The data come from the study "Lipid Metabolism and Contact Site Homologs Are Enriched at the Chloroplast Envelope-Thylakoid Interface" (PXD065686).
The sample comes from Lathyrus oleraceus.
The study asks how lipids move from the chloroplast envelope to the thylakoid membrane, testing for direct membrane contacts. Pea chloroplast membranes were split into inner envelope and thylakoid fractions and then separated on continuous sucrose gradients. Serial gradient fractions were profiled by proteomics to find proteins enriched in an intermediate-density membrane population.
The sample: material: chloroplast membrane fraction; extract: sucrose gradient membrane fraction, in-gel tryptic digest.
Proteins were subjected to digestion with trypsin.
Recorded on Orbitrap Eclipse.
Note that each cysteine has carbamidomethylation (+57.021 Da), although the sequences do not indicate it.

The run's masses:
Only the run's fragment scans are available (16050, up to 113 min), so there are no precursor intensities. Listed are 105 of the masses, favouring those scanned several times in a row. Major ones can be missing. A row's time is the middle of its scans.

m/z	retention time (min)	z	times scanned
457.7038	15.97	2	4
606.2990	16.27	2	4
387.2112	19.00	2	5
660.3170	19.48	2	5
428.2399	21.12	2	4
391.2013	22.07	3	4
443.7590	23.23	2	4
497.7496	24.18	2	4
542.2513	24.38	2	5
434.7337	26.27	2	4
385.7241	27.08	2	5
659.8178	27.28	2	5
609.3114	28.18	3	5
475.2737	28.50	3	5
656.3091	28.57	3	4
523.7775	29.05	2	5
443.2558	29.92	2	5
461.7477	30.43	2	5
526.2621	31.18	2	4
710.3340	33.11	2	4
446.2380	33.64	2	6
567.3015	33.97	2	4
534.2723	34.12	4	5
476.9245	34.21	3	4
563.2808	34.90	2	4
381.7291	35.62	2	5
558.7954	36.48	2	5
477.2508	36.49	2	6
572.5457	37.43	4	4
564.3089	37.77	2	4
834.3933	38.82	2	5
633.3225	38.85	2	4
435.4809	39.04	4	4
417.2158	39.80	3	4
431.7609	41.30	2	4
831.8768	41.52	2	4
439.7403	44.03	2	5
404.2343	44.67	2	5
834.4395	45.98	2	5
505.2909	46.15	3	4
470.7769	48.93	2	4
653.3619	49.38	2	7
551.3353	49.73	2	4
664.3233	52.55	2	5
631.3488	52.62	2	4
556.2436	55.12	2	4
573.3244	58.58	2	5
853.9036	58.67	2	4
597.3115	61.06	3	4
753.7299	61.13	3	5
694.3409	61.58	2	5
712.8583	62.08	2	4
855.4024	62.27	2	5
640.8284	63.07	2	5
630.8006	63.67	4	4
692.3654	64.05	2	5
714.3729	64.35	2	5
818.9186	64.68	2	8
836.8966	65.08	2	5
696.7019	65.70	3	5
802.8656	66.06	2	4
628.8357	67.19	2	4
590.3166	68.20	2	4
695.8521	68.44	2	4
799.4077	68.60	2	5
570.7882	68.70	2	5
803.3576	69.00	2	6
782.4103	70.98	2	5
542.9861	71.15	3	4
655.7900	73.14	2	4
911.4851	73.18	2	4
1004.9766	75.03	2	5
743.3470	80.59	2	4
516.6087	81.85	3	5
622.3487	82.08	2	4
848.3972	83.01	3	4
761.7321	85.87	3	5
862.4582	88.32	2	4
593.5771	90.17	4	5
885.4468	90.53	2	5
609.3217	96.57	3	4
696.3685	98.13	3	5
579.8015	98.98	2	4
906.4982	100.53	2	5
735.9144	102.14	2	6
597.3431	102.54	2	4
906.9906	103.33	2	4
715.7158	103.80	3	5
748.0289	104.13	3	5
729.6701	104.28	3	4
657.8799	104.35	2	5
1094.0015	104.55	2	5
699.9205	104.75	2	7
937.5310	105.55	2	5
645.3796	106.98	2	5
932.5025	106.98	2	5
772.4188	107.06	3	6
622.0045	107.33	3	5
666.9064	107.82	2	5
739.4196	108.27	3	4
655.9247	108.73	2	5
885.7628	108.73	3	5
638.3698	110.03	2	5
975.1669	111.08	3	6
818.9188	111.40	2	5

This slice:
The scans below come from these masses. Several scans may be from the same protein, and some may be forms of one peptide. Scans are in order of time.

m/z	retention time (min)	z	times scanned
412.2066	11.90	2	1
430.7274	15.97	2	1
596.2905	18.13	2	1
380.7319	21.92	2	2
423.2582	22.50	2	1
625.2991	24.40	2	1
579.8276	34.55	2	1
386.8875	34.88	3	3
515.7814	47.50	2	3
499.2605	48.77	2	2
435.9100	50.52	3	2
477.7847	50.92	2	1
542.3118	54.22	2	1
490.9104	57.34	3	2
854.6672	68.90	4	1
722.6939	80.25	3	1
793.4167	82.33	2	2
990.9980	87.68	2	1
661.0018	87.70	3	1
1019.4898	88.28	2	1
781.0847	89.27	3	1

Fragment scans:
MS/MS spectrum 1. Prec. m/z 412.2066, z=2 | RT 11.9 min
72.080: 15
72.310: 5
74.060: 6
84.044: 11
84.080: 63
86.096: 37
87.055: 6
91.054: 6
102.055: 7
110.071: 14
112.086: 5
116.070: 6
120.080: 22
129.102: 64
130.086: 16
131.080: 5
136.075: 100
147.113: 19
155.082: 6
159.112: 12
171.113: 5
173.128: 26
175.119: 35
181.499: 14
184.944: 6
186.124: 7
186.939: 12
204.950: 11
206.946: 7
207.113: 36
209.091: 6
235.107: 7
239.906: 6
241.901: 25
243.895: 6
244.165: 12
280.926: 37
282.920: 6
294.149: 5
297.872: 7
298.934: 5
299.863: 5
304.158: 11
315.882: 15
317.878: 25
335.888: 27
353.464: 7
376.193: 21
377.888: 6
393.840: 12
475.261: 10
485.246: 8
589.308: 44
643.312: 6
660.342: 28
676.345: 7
Peak identities: 136.075 [imm Y], 589.308 [y5], 207.113 [a2], 175.119 [y1], 660.342 [y6], 376.193 [y3], 72.080 [imm V], 475.261 [y4], 235.107 [b2], 87.055 [imm N], 643.312 [y6-NH3], 112.086 [imm R-NH3]
Top candidate: YANVSNR
Match probability: 0.98
From: Uncharacterized protein (KIW84_015369, A0A9D5BQC6)

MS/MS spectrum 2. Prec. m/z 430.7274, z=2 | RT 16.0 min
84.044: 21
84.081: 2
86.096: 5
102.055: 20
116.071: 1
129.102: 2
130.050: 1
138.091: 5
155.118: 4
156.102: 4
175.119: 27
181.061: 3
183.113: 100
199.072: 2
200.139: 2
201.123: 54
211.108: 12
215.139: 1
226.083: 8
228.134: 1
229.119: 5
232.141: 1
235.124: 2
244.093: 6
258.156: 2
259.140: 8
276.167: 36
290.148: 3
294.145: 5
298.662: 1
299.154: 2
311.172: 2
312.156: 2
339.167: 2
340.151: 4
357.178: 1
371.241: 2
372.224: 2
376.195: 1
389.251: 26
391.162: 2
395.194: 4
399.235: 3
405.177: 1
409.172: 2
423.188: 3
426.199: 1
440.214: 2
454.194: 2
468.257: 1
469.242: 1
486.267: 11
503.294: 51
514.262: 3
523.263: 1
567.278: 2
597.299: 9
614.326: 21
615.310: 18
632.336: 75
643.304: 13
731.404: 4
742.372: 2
Peak identities: 632.336 [y5], 201.123 [a2], 503.294 [y4], 276.167 [y2], 175.119 [y1], 389.251 [y3], 84.044 [imm E-H2O], 614.326 [y5-H2O], 102.055 [a1], 615.310 [y5-NH3], 211.108 [b2-H2O], 486.267 [y4-NH3], 226.083 [int EN-H2O], 259.140 [y2-NH3], 244.093 [int EN], 86.096 [imm L/I], 229.119 [b2], 731.404 [y6], 340.151 [b3-H2O], 372.224 [y3-NH3], 200.139 [int NL-CO], 339.167 [int ENL-H2O], 371.241 [y3-H2O], 454.194 [b4-H2O], 567.278 [b5-H2O], 258.156 [y2-H2O], 228.134 [int NL], 215.139 [int LT], 357.178 [int ENL]
Top candidate: EVENLTR
Match probability: 0.99
From: Protein TRIGALACTOSYLDIACYLGLYCEROL 2 (KIW84_055277, A0A9D4WXR6)

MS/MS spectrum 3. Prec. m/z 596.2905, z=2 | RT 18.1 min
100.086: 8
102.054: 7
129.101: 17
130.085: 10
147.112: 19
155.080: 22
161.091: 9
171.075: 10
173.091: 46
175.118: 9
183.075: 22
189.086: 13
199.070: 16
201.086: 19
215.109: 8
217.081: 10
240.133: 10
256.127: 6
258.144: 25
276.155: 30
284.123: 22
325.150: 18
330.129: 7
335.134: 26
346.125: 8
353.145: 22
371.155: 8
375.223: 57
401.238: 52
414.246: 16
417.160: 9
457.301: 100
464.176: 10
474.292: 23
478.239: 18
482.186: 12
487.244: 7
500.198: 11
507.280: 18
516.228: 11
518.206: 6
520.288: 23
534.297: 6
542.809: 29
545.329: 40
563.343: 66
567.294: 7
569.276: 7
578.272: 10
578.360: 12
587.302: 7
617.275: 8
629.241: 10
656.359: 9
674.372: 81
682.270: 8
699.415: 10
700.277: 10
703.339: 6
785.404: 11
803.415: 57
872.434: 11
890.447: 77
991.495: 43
Peak identities: 674.372 [y6], 890.447 [y8], 375.223 [y3], 803.415 [y7], 173.091 [a2], 991.495 [y9], 545.329 [y5], 276.155 [y2], 258.144 [y2-H2O], 474.292 [y4], 284.123 [b3-H2O], 183.075 [b2-H2O], 147.112 [y1], 201.086 [b2], 129.101 [y1-H2O], 199.070 [int SE-H2O], 189.086 [int TS], 785.404 [y7-H2O], 872.434 [y8-H2O], 500.198 [b5-H2O], 171.075 [int TS-H2O], 130.085 [y1-NH3], 217.081 [int SE], 700.277 [b7-H2O], 629.241 [b6-H2O], 417.160 [int SEEA], 656.359 [y6-H2O], 161.091 [int TS-CO], 346.125 [int SEE], 371.155 [b4-H2O], 487.244 [y9-H2O²⁺], 330.129 [int EEA], 102.054 [a1], 518.206 [b5]
Top candidate: EATSEEAVVEK
Match probability: 0.99
From: Cytochrome c oxidase subunit 6b-1 (KIW84_022221, A0A9D4YBY6)

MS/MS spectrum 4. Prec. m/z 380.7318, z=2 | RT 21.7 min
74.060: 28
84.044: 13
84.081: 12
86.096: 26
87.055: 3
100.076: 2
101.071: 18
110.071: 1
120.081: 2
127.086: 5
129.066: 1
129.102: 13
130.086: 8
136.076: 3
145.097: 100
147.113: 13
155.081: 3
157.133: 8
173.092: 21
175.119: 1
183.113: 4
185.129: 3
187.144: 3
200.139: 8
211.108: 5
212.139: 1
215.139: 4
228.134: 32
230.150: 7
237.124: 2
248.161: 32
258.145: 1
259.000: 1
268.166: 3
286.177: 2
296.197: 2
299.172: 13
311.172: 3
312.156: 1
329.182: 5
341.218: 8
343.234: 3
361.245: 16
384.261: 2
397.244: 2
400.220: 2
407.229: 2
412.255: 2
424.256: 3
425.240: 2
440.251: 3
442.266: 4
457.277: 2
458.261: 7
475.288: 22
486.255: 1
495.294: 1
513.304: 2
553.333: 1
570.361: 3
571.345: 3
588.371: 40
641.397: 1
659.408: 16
Peak identities: 145.097 [a2], 588.371 [y5], 228.134 [int LN], 248.161 [y2], 74.060 [a1], 86.096 [imm L/I], 475.288 [y4], 173.092 [b2], 659.408 [y6], 361.245 [y3], 147.113 [y1], 299.172 [int ALN], 129.102 [y1-H2O], 84.081 [imm K-NH3], 130.086 [y1-NH3], 200.139 [int LN-CO], 341.218 [int LNL], 157.133 [int AL-CO], 458.261 [y4-NH3], 230.150 [y2-H2O], 329.182 [int NLT], 215.139 [int LT], 442.266 [int LNLT], 311.172 [int NLT-H2O], 87.055 [imm N], 185.129 [int AL], 155.081 [b2-H2O], 268.166 [b3-H2O], 570.361 [y5-H2O], 187.144 [int LT-CO], 571.345 [y5-NH3], 343.234 [y3-H2O], 412.255 [int ALNL], 513.304 [b5], 457.277 [y4-H2O], 400.220 [b4], 286.177 [b3], 641.397 [y6-H2O], 495.294 [b5-H2O]
Top candidate: TALNLTK
Match probability: 0.99
From: 60S ribosomal protein L34 (KIW84_015316, A0A9D5BQE8)

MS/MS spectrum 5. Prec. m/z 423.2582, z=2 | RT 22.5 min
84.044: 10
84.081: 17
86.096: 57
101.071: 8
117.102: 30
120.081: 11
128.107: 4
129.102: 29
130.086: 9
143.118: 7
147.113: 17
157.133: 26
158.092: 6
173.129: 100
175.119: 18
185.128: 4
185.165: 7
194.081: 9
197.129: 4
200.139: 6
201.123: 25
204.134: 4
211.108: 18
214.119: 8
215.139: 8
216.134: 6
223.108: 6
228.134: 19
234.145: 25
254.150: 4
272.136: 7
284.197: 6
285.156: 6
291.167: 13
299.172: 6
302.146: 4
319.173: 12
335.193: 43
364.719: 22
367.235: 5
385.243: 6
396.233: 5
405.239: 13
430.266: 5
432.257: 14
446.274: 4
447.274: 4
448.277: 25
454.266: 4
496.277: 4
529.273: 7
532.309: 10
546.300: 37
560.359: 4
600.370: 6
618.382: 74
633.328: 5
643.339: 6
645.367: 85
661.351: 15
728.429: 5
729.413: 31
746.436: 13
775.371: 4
Peak identities: 618.382 [y6], 86.096 [imm L/I], 335.193 [y3], 729.413 [y7-NH3], 129.102 [y1-H2O], 234.145 [y2], 448.277 [y4], 364.719 [y7-H2O²⁺], 228.134 [b2], 211.108 [b2-NH3], 147.113 [y1], 84.081 [imm K-NH3], 746.436 [y7], 84.044 [imm Q-NH3], 130.086 [y1-NH3], 101.071 [imm Q], 299.172 [int QGI], 284.197 [int GIL], 285.156 [b3], 200.139 [a2], 600.370 [y6-H2O], 385.243 [int GILT], 216.134 [y2-H2O], 728.429 [y7-H2O], 430.266 [y4-H2O]
Top candidate: VQGILTSK
Match probability: 0.99
From: CBS domain-containing protein cbscbspb3 (KIW84_051893, A0A9D4WL89)
Further peaks fit a co-eluting peptide: TVVNISGR, charge 2, m/z 423.25; its peaks: 175.119 [y1], 201.123 [b2], 319.173 [y3], 432.257 [y4], 546.300 [y5], 645.367 [y6]

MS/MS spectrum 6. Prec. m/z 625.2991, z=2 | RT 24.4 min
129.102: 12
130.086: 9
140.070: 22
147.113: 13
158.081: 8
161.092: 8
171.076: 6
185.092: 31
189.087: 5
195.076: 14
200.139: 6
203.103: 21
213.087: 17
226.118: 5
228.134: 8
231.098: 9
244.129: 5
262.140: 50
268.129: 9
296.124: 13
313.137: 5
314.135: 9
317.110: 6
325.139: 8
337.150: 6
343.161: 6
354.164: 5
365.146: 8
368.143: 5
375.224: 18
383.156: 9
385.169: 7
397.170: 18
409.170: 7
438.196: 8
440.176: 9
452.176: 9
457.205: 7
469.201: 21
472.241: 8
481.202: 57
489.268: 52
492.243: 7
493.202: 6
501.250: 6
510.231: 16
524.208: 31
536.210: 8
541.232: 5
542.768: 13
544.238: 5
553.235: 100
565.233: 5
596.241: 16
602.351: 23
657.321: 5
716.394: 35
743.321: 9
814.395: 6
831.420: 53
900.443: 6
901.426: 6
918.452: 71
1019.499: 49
Peak identities: nothing assigned
Top candidate: unidentified

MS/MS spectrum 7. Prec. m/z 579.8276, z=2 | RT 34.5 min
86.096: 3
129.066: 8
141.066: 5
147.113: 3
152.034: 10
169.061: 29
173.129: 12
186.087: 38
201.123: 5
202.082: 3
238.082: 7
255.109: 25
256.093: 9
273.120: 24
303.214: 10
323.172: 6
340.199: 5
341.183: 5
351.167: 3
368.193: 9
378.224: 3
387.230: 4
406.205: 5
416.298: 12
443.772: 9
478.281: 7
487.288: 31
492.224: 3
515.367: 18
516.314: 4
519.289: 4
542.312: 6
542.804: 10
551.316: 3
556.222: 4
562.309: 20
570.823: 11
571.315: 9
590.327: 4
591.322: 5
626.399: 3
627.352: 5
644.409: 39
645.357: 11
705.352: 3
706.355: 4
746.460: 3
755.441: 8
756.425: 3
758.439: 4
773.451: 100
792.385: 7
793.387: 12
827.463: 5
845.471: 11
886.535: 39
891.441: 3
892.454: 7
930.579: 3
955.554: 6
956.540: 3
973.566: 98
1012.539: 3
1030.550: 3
Peak identities: 773.451 [y6], 973.566 [y8], 644.409 [y5], 886.535 [y7], 186.087 [b2], 487.288 [y8²⁺], 169.061 [b2-NH3], 255.109 [b3-H2O], 273.120 [b3], 515.367 [y4], 173.129 [int SI-CO], 416.298 [y3], 570.823 [prec-H2O²⁺], 303.214 [y2], 542.804 [y9-NH3²⁺], 571.315 [prec-NH3²⁺], 256.093 [b3-NH3], 443.772 [y7²⁺], 368.193 [b4-H2O], 755.441 [y6-H2O], 478.281 [y8-H2O²⁺], 955.554 [y8-H2O], 542.312 [y9-H2O²⁺], 201.123 [int SI], 387.230 [y6²⁺], 147.113 [y1], 378.224 [y6-H2O²⁺], 1012.539 [b9], 626.399 [y5-H2O], 86.096 [imm L/I], 956.540 [y8-NH3], 551.316 [y9²⁺], 756.425 [y6-NH3]
Top candidate: GQSIEEVLRK
Match probability: 0.99
From: Uncharacterized protein (KIW84_061211, A0A9D5A426)

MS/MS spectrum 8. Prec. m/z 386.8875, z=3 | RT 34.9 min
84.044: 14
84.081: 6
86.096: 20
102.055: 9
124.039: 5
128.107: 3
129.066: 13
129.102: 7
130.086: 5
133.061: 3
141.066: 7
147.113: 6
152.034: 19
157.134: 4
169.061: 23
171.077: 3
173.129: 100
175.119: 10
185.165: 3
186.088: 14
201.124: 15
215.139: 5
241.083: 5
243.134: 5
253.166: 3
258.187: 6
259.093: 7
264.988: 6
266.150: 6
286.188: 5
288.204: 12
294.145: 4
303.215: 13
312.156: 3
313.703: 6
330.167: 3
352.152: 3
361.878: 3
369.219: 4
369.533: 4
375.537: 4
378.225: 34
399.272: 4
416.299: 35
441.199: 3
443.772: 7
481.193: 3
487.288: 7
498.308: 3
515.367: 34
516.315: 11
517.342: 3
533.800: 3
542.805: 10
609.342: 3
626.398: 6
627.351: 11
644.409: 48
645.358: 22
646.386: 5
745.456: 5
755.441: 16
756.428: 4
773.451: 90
Same neutral mass as scan 7, in a different charge state and at about the same time. Recurring here: scan 7's y1, y2, y3, y4, y5, y6, y7²⁺ and y8²⁺.
Peak identities: 173.129 [int SI-CO], 773.451 [y6], 644.409 [y5], 416.299 [y3], 515.367 [y4], 378.225 [y6-H2O²⁺], 169.061 [b2-NH3], 86.096 [imm L/I], 755.441 [y6-H2O], 201.124 [int SI], 84.044 [imm E-H2O], 186.088 [b2], 303.215 [y2], 542.805 [y9-NH3²⁺], 102.055 [imm E], 487.288 [y8²⁺], 443.772 [y7²⁺], 259.093 [int EE], 129.102 [y1-H2O], 258.187 [y4²⁺], 313.703 [y5-H2O²⁺], 147.113 [y1], 626.398 [y5-H2O], 84.081 [imm K-NH3], 243.134 [int IE], 286.188 [y2-NH3], 130.086 [y1-NH3], 241.083 [int EE-H2O], 215.139 [int IE-CO], 756.428 [y6-NH3], 399.272 [y3-NH3], 330.167 [int SIE], 312.156 [int SIE-H2O]
Top candidate: GQSIEEVLRK
Match probability: 0.99
From: Uncharacterized protein (KIW84_061211, A0A9D5A426)

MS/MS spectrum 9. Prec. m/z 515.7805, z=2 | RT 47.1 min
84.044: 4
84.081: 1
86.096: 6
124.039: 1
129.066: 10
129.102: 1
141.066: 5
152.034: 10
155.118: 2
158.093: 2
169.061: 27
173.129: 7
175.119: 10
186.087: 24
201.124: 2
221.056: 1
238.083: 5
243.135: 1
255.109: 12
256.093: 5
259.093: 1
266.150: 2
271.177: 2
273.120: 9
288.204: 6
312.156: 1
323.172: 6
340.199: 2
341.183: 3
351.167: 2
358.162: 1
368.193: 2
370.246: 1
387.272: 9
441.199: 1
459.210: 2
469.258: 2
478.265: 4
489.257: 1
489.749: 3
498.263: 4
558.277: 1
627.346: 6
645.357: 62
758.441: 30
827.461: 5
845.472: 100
Relative to scan 7, the neutral mass is about 128.09 Da lighter. The peaks in common include scan 7's b2 and b3. Shifted by that mass: that scan's y2 to 175.119 (y1 here), y3 to 288.204 (y2 here), y4 to 387.272 (y3 here), y6 to 645.357 (y5 here), y7 to 758.441 (y6 here).
Peak identities: 845.472 [y7], 645.357 [y5], 758.441 [y6], 169.061 [b2-NH3], 186.087 [b2], 255.109 [b3-H2O], 175.119 [y1], 387.272 [y3], 273.120 [b3], 173.129 [int SI-CO], 627.346 [y5-H2O], 288.204 [y2], 86.096 [imm L/I], 256.093 [b3-NH3], 827.461 [y7-H2O], 84.044 [imm E-H2O], 478.265 [y8-H2O²⁺], 271.177 [y2-NH3], 368.193 [b4-H2O], 459.210 [int SIEE], 158.093 [a2], 201.124 [int SI], 259.093 [int EE], 358.162 [int EEV], 243.135 [int IE], 370.246 [y3-NH3]
Top candidate: GQSIEEVLR
Match probability: 0.99
From: Uncharacterized protein (KIW84_061211, A0A9D5A426)

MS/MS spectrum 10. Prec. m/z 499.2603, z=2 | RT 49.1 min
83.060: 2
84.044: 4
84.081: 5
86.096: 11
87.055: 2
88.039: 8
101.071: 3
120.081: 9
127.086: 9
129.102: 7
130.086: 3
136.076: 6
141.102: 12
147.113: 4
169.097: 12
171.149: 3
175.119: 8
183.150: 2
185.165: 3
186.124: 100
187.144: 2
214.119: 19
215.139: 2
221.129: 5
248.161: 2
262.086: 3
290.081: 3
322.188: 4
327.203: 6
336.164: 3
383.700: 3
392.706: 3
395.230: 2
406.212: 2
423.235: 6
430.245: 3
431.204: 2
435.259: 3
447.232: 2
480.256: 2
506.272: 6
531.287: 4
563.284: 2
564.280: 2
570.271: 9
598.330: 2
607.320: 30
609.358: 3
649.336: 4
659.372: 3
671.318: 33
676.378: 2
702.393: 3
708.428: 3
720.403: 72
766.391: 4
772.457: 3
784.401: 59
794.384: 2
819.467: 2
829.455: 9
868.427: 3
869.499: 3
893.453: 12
Peak identities: 186.124 [a2], 720.403 [y6-CH4SO], 784.401 [y6], 671.318 [y5], 607.320 [y5-CH4SO], 214.119 [b2], 86.096 [imm L/I], 120.081 [imm F], 570.271 [y4], 175.119 [y1], 506.272 [y4-CH4SO], 423.235 [y3], 327.203 [b3], 766.391 [y6-H2O], 322.188 [y2], 336.164 [y5²⁺], 383.700 [y6-H2O²⁺], 392.706 [y6²⁺], 215.139 [int LT], 406.212 [y3-NH3], 87.055 [a1], 187.144 [int LT-CO]
Top candidate: NVLTM(+15.99)TFR
Match probability: 0.99
From: Uncharacterized protein (KIW84_015369, A0A9D5BQC6)

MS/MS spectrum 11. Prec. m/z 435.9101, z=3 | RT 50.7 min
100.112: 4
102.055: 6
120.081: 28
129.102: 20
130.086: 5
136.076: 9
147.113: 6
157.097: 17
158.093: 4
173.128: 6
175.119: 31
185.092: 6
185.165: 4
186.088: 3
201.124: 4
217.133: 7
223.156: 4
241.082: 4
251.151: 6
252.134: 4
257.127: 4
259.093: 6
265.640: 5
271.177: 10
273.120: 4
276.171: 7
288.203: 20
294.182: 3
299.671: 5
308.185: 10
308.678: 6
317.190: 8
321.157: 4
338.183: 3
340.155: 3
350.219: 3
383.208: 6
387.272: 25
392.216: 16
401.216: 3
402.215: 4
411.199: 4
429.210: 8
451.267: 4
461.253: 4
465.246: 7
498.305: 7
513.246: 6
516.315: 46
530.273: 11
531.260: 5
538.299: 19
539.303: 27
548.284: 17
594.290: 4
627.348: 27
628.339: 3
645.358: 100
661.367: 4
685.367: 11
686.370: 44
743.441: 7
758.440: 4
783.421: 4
Compared with scan 9, the neutral mass is about 275.16 Da heavier. Shared peaks include that scan's y1, y2, y3, y5 and y6. Moved by the same mass: scan 9's b2 to 461.253 (b4 here), b3 to 548.284 (b5 here).
Peak identities: 645.358 [y5], 516.315 [y4], 175.119 [y1], 120.081 [imm F], 627.348 [y5-H2O], 387.272 [y3], 288.203 [y2], 548.284 [b5], 530.273 [b5-H2O], 271.177 [y2-NH3], 498.305 [y4-H2O], 276.171 [b2], 102.055 [imm E], 173.128 [int SI-CO], 259.093 [int EE], 531.260 [b5-NH3], 265.640 [b5-H2O²⁺], 158.093 [y1-NH3], 241.082 [int EE-H2O], 273.120 [int GQS], 661.367 [b6], 461.253 [b4], 201.124 [int SI], 758.440 [y6], 186.088 [int GQ], 401.216 [int KGQS]
Top candidate: FKGQSIEEVLR
Match probability: 0.99
From: Uncharacterized protein (KIW84_061211, A0A9D5A426)

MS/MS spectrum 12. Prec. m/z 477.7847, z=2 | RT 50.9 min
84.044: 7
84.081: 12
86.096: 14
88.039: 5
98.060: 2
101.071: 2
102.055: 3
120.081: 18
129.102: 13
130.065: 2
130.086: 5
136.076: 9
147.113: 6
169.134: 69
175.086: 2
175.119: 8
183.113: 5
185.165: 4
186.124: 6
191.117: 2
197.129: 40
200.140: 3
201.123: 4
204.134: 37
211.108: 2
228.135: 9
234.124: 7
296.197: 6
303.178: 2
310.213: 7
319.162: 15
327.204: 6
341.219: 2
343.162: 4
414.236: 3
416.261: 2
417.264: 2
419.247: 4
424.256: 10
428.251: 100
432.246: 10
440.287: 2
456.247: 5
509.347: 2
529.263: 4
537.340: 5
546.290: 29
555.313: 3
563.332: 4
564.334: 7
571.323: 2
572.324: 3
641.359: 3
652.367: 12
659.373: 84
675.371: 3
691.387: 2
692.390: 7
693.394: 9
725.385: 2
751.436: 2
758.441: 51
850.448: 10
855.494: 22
Peak identities: 428.251 [y8²⁺], 659.373 [y6], 169.134 [a2], 758.441 [y7], 197.129 [b2], 204.134 [y2], 546.290 [y5], 855.494 [y8], 319.162 [y3], 86.096 [imm L/I], 129.102 [y1-H2O], 84.081 [imm K-NH3], 652.367 [int PVINID], 432.246 [y4], 424.256 [int PVIN], 228.135 [int IN], 310.213 [int PVI], 147.113 [y1], 327.204 [int VIN], 296.197 [b3], 186.124 [y2-H2O], 456.247 [int INID], 537.340 [int PVINI], 88.039 [imm D], 130.086 [y1-NH3], 343.162 [int NID], 419.247 [y8-H2O²⁺], 529.263 [y5-NH3], 200.140 [int IN-CO], 641.359 [y6-H2O], 414.236 [y4-H2O], 341.219 [int INI], 751.436 [b7], 440.287 [int VINI]
Top candidate: VPVINIDGK
Match probability: 0.99
From: Glutathione S-transferase dhar3 (KIW84_053562, A0A9D4WTA4)

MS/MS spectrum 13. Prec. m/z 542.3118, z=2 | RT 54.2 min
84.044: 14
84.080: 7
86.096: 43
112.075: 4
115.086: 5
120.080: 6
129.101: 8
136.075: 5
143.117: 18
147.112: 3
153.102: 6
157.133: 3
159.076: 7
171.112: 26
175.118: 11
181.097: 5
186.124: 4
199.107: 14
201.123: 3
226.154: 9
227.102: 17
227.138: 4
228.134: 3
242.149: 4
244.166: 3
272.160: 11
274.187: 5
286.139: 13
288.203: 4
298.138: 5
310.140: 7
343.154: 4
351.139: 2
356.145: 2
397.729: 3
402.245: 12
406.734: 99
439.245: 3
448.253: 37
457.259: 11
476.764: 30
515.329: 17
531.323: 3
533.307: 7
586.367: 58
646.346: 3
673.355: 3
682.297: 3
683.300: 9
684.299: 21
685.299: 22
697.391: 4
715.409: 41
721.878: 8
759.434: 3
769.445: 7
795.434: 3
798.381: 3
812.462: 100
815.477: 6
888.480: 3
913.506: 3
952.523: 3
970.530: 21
Peak identities: 812.462 [y7], 406.734 [y7²⁺], 586.367 [y5], 86.096 [imm L/I], 715.409 [y6], 448.253 [y8-H2O²⁺], 476.764 [y9-H2O²⁺], 171.112 [b2], 970.530 [y9], 143.117 [a2], 227.102 [int PE], 515.329 [y4], 84.044 [imm E-H2O], 199.107 [int TP], 402.245 [y3], 175.118 [y1], 272.160 [b3], 457.259 [y8²⁺], 533.307 [prec-H2O²⁺], 159.076 [int GT], 153.102 [b2-H2O], 298.138 [int PEA], 181.097 [int TP-H2O], 288.203 [y2], 228.134 [int LN], 397.729 [y7-H2O²⁺], 795.434 [y7-NH3], 913.506 [y8], 244.166 [a3], 952.523 [y9-H2O]
Top candidate: IGTPEALNLR
Match probability: 0.99
From: Transaldolase (KIW84_036279, A0A9D5B6T3)

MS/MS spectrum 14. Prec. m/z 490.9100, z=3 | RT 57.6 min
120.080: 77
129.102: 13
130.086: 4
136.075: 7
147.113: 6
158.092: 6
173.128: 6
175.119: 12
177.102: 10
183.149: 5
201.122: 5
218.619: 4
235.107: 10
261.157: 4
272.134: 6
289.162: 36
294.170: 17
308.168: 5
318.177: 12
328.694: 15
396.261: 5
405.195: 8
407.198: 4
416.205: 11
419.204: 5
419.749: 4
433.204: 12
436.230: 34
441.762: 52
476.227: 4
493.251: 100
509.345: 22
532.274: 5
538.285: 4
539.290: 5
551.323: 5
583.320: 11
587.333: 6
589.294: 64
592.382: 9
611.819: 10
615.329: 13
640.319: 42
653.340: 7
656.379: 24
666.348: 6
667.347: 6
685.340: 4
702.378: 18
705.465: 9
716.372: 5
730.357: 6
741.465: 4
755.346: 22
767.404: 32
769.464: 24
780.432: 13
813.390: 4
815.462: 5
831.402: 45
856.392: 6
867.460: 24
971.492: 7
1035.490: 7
Peak identities: 493.251 [y5], 120.080 [imm F], 831.402 [b7], 640.319 [y6], 289.162 [y3], 436.230 [y4], 767.404 [b7-CH4SO], 755.346 [y7], 615.329 [b5], 175.119 [y1], 416.205 [b7²⁺], 611.819 [y11²⁺], 405.195 [b3], 1035.490 [b9], 653.340 [y12-CH4SO²⁺], 971.492 [b9-CH4SO], 587.333 [a5], 272.134 [y3-NH3], 856.392 [y8], 158.092 [y1-NH3], 308.168 [b5²⁺], 716.372 [b6], 419.204 [y4-NH3], 685.340 [y12²⁺], 476.227 [y5-NH3], 218.619 [y4²⁺], 813.390 [b7-H2O], 407.198 [b7-H2O²⁺]
Top candidate: TM(+15.99)RPLTDFGFGGR
Match probability: 0.99
From: Protein TRIGALACTOSYLDIACYLGLYCEROL 2 (KIW84_055277, A0A9D4WXR6)

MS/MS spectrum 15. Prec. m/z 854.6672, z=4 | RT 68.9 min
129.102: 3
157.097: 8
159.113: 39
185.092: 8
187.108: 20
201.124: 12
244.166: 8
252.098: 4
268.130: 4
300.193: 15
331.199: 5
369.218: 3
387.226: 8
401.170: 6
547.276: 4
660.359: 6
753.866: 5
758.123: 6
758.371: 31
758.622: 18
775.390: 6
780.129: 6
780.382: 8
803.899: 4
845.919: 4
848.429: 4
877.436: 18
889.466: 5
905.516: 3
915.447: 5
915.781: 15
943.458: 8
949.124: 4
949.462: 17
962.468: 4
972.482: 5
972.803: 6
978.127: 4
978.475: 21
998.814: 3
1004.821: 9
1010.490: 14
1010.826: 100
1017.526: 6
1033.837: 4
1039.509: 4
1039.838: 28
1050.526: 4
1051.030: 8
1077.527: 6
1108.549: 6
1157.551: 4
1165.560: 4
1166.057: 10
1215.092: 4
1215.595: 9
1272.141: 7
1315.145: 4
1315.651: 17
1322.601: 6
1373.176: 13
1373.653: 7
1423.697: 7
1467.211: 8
Peak identities: nothing assigned
Top candidate: no confident match

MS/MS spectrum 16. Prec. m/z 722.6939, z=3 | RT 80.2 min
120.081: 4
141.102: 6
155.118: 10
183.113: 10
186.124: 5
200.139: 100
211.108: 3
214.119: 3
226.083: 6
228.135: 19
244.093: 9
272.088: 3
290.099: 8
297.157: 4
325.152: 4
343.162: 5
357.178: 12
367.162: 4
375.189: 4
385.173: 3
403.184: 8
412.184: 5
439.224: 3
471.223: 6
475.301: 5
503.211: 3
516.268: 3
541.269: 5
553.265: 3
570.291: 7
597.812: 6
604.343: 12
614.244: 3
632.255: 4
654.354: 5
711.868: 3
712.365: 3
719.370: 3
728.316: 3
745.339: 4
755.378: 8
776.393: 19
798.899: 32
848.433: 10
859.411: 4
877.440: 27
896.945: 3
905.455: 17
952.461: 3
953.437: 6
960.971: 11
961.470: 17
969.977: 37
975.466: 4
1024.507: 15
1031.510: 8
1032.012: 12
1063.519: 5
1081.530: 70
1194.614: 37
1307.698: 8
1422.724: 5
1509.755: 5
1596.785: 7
Peak identities: 200.139 [a2], 1081.530 [y10], 969.977 [y18²⁺], 1194.614 [y11], 798.899 [y15²⁺], 877.440 [y8], 228.135 [b2], 776.393 [y7], 961.470 [y18-NH3²⁺], 905.455 [y17²⁺], 1024.507 [y9], 604.343 [y5], 357.178 [b3], 960.971 [y18-H2O²⁺], 848.433 [y16²⁺], 244.093 [int EN], 290.099 [int SSD], 755.378 [y14²⁺], 403.184 [int SSDI], 1307.698 [y12], 1596.785 [y15], 570.291 [b5], 597.812 [y11²⁺], 226.083 [int EN-H2O], 471.223 [b4], 186.124 [int NV-CO], 1509.755 [y14], 1422.724 [y13], 343.162 [int ENV], 541.269 [y10²⁺], 475.301 [y4], 1063.519 [y10-H2O], 654.354 [y12²⁺], 120.081 [imm F], 325.152 [int ENV-H2O], 712.365 [y13²⁺ M+1], 553.265 [b5-NH3], 719.370 [y6], 211.108 [b2-NH3], 711.868 [y13²⁺], 896.945 [y17-NH3²⁺], 272.088 [int SSD-H2O], 439.224 [y8²⁺], 214.119 [int NV]
Top candidate: NIENVSSDILGFTGDEATRK
Match probability: 0.99
From: Protein TRIGALACTOSYLDIACYLGLYCEROL 2 (KIW84_055277, A0A9D4WXR6)

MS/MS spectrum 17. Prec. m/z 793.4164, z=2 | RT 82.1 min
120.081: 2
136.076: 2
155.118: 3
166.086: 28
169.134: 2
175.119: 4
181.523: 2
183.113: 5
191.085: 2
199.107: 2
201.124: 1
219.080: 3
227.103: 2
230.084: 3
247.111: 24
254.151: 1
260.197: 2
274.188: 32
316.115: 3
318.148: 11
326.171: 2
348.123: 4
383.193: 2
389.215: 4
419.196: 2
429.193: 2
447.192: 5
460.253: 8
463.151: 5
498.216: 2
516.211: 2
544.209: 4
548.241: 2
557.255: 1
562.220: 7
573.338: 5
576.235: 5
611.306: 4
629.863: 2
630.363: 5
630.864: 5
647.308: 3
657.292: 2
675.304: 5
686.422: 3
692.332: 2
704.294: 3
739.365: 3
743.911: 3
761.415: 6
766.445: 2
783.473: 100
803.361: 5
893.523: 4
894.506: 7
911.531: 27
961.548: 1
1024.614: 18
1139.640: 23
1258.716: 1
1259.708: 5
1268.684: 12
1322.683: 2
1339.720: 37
Peak identities: 783.473 [y7], 1339.720 [y12], 274.188 [y2], 911.531 [y8], 247.111 [b2], 1139.640 [y10], 1024.614 [y9], 1268.684 [y11], 318.148 [b3], 460.253 [y4], 894.506 [y8-NH3], 562.220 [b5], 761.415 [prec-CH4SO²⁺], 463.151 [int M(+15.99)AED], 447.192 [b4], 573.338 [y5], 675.304 [b6], 803.361 [b7], 183.113 [b2-CH4SO], 389.215 [y3], 175.119 [y1], 611.306 [b6-CH4SO], 348.123 [int M(+15.99)AE], 544.209 [b5-H2O], 893.523 [y8-H2O], 219.080 [int M(+15.99)A], 739.365 [b7-CH4SO], 647.308 [a6], 316.115 [int AED], 686.422 [y6], 419.196 [a4], 383.193 [b4-CH4SO], 498.216 [b5-CH4SO], 191.085 [int M(+15.99)A-CO], 657.292 [b6-H2O], 766.445 [y7-NH3], 254.151 [b3-CH4SO]
Top candidate: VM(+15.99)AEDLQPLLADVR
Match probability: 0.99
From: Protein TRIGALACTOSYLDIACYLGLYCEROL 2 (KIW84_055277, A0A9D4WXR6)

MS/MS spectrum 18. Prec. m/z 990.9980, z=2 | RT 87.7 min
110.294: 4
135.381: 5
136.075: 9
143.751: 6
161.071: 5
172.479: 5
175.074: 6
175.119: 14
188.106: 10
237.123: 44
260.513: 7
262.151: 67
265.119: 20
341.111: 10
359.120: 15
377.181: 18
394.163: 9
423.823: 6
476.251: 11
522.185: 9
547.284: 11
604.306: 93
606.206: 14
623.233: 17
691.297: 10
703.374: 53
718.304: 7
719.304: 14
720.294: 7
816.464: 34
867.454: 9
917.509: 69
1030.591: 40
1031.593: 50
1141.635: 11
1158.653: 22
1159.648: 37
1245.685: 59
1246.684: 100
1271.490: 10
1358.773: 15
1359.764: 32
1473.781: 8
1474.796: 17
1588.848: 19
Peak identities: 604.306 [y6], 917.509 [y9], 262.151 [y2], 1245.685 [y12], 703.374 [y7], 1031.593 [y10 M+1], 237.123 [a2], 1030.591 [y10], 816.464 [y8], 1158.653 [y11], 265.119 [b2], 377.181 [y3], 623.233 [b5], 359.120 [int END], 1358.773 [y13], 175.119 [y1], 606.206 [b5-NH3], 547.284 [y5], 476.251 [y4], 1141.635 [y11-NH3], 341.111 [int END-H2O], 136.075 [imm Y], 522.185 [int YEND], 394.163 [b3], 1473.781 [y14], 718.304 [b6-H2O]
Top candidate: TYENDLSQLTLVGAVDSR
Match probability: 0.99
From: Uncharacterized protein (KIW84_015369, A0A9D5BQC6)

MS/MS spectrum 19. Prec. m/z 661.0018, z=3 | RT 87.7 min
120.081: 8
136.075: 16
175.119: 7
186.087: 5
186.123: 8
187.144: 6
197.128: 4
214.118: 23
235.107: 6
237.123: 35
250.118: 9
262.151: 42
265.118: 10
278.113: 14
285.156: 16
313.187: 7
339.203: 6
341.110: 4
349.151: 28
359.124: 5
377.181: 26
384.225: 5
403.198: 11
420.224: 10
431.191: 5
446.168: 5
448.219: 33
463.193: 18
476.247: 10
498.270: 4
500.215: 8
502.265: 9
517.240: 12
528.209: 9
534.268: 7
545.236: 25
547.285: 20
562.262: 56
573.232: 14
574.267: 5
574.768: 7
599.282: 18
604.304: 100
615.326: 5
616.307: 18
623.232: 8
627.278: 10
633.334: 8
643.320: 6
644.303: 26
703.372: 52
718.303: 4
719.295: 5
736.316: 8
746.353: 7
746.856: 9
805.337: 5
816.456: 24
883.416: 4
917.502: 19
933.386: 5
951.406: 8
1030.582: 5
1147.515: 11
The same neutral mass as scan 18, in a different charge state and at about the same time. The peaks in common include scan 18's y3, y4, y5, y6, y7, y8, y9 and y10.
Peak identities: 604.304 [y6], 703.372 [y7], 262.151 [y2], 237.123 [a2], 377.181 [y3], 816.456 [y8], 547.285 [y5], 917.502 [y9], 136.075 [imm Y], 1147.515 [b10-H2O], 476.247 [y4], 265.118 [b2], 623.232 [b5], 736.316 [b6], 951.406 [b8], 175.119 [y1], 1030.582 [y10], 933.386 [b8-H2O], 719.295 [b6-NH3], 805.337 [b7-H2O], 718.303 [b6-H2O]
Top candidate: TYENDLSQLTLVGAVDSR
Match probability: 0.99
From: Uncharacterized protein (KIW84_015369, A0A9D5BQC6)

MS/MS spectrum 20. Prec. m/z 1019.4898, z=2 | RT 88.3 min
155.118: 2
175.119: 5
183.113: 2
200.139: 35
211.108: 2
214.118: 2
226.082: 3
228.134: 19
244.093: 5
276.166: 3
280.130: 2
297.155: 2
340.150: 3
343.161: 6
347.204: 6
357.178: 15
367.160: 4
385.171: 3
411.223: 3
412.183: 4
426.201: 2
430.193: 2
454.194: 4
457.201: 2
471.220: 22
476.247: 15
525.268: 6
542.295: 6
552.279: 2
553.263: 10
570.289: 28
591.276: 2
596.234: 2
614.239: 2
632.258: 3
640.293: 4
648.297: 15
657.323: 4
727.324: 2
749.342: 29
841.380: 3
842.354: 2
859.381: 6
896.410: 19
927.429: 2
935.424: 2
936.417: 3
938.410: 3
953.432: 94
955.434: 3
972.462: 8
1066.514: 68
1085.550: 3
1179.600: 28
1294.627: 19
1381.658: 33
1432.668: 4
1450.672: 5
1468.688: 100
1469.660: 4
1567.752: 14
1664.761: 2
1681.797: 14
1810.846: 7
Compared with scan 16, this peptide measures about 128.09 Da lighter. The peaks in common include that scan's b2, b3, b4 and b5. Moved by the same mass: scan 16's y4 to 347.204 (y3 here), y5 to 476.247 (y4 here), y6 to 591.276 (y5 here), y7 to 648.297 (y6 here), y8 to 749.342 (y7 here).
Peak identities: 1468.688 [y14], 953.432 [y9], 1066.514 [y10], 200.139 [a2], 1381.658 [y13], 749.342 [y7], 1179.600 [y11], 570.289 [b5], 471.220 [b4], 1294.627 [y12], 896.410 [y8], 228.134 [b2], 357.178 [b3], 476.247 [y4], 648.297 [y6], 1681.797 [y16], 1567.752 [y15], 553.263 [b5-NH3], 972.462 [b9], 1810.846 [y17], 347.204 [y3], 859.381 [b8], 343.161 [int ENV], 542.295 [a5], 1450.672 [y14-H2O], 244.093 [int EN], 175.119 [y1], 640.293 [b6-NH3], 454.194 [b4-NH3], 657.323 [b6], 955.434 [b9-NH3], 276.166 [y2], 226.082 [int EN-H2O], 1085.550 [b10], 340.150 [b3-NH3], 214.118 [int NV], 935.424 [y9-H2O], 211.108 [b2-NH3], 842.354 [b8-NH3], 430.193 [int ENVS], 552.279 [b5-H2O], 591.276 [y5], 1664.761 [y16-NH3], 727.324 [b7-NH3]
Top candidate: NIENVSSDILGFTGDEATR
Match probability: 0.99
From: Protein TRIGALACTOSYLDIACYLGLYCEROL 2 (KIW84_055277, A0A9D4WXR6)

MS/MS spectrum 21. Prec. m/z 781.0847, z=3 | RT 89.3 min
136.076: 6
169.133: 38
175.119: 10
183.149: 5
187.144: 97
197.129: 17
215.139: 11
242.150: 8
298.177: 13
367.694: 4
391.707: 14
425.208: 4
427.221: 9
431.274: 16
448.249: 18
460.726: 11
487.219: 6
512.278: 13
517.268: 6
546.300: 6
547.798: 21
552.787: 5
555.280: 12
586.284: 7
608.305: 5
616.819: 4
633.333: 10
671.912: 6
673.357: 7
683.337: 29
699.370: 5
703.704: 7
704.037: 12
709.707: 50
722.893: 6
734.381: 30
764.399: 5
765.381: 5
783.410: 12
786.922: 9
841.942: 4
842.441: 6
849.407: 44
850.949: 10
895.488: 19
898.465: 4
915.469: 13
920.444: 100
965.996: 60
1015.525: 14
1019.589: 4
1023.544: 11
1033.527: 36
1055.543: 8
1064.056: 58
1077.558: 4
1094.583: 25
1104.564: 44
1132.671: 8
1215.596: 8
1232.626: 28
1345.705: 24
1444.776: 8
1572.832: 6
Peak identities: 920.444 [y8], 187.144 [a2], 965.996 [y17²⁺], 1064.056 [y19²⁺], 709.707 [y19³⁺], 1104.564 [y10], 849.407 [y7], 1033.527 [y9], 734.381 [y6], 683.337 [int PVTEQQ], 1232.626 [y11], 1345.705 [y12], 197.129 [b2-H2O], 431.274 [y3], 1015.525 [y18²⁺], 915.469 [y16²⁺], 298.177 [int PVT], 555.280 [int PVTEQ], 215.139 [b2], 460.726 [y8²⁺], 175.119 [y1], 633.333 [y5], 850.949 [y15²⁺], 427.221 [int PVTE], 786.922 [y14²⁺], 1215.596 [y11-NH3], 1444.776 [y13], 1055.543 [y19-NH3²⁺], 242.150 [int LQ], 673.357 [y12²⁺], 517.268 [y9²⁺], 487.219 [int TEQQ], 842.441 [y15-NH3²⁺], 722.893 [y13²⁺], 546.300 [y4], 1572.832 [y14], 608.305 [y11-NH3²⁺], 552.787 [y10²⁺], 367.694 [y6²⁺], 841.942 [y15-H2O²⁺], 425.208 [y7²⁺], 616.819 [y11²⁺]
Top candidate: TIPVTEQQVLQAIADTSDQKR
Match probability: 0.99
From: Uncharacterized protein (KIW84_015369, A0A9D5BQC6)

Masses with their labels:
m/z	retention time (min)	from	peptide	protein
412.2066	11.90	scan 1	YANVSNR	Uncharacterized protein (A0A9D5BQC6)
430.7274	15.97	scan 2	EVENLTR	Protein TRIGALACTOSYLDIACYLGLYCEROL 2 (A0A9D4WXR6)
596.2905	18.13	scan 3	EATSEEAVVEK	Cytochrome c oxidase subunit 6b-1 (A0A9D4YBY6)
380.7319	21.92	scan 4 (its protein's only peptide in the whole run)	TALNLTK	60S ribosomal protein L34 (A0A9D5BQE8) (rests on one peptide)
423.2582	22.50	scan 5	VQGILTSK	CBS domain-containing protein cbscbspb3 (A0A9D4WL89)
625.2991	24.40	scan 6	no label	-
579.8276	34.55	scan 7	GQSIEEVLRK	Uncharacterized protein (A0A9D5A426)
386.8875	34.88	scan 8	GQSIEEVLRK	Uncharacterized protein (A0A9D5A426)
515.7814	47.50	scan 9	GQSIEEVLR	Uncharacterized protein (A0A9D5A426)
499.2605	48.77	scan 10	NVLTM(+15.99)TFR	Uncharacterized protein (A0A9D5BQC6)
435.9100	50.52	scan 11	FKGQSIEEVLR	Uncharacterized protein (A0A9D5A426)
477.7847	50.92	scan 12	VPVINIDGK	Glutathione S-transferase dhar3 (A0A9D4WTA4)
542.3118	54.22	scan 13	IGTPEALNLR	Transaldolase (A0A9D5B6T3)
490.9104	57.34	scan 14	TM(+15.99)RPLTDFGFGGR	Protein TRIGALACTOSYLDIACYLGLYCEROL 2 (A0A9D4WXR6)
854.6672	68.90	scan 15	no label	-
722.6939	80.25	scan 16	NIENVSSDILGFTGDEATRK	Protein TRIGALACTOSYLDIACYLGLYCEROL 2 (A0A9D4WXR6)
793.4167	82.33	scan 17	VM(+15.99)AEDLQPLLADVR	Protein TRIGALACTOSYLDIACYLGLYCEROL 2 (A0A9D4WXR6)
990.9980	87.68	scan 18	TYENDLSQLTLVGAVDSR	Uncharacterized protein (A0A9D5BQC6)
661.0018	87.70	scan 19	TYENDLSQLTLVGAVDSR	Uncharacterized protein (A0A9D5BQC6)
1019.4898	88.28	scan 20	NIENVSSDILGFTGDEATR	Protein TRIGALACTOSYLDIACYLGLYCEROL 2 (A0A9D4WXR6)
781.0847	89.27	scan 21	TIPVTEQQVLQAIADTSDQKR	Uncharacterized protein (A0A9D5BQC6)

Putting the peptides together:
- Scans 1, 10, 18, 19 and 21: 4 peptides of Uncharacterized protein (KIW84_015369, A0A9D5BQC6). These scans cover residues 50-70, 76-93, 168-175 and 400-406 of its 614 residues.
- Scans 2, 14, 16, 17 and 20: 5 peptides of Protein TRIGALACTOSYLDIACYLGLYCEROL 2 (KIW84_055277, A0A9D4WXR6). These scans cover residues 65-77, 270-283, 290-296 and 334-353 of its 366 residues.
- Scans 7, 8, 9 and 11: 3 peptides of Uncharacterized protein (KIW84_061211, A0A9D5A426). These scans cover residues 145-156 of its 297 residues.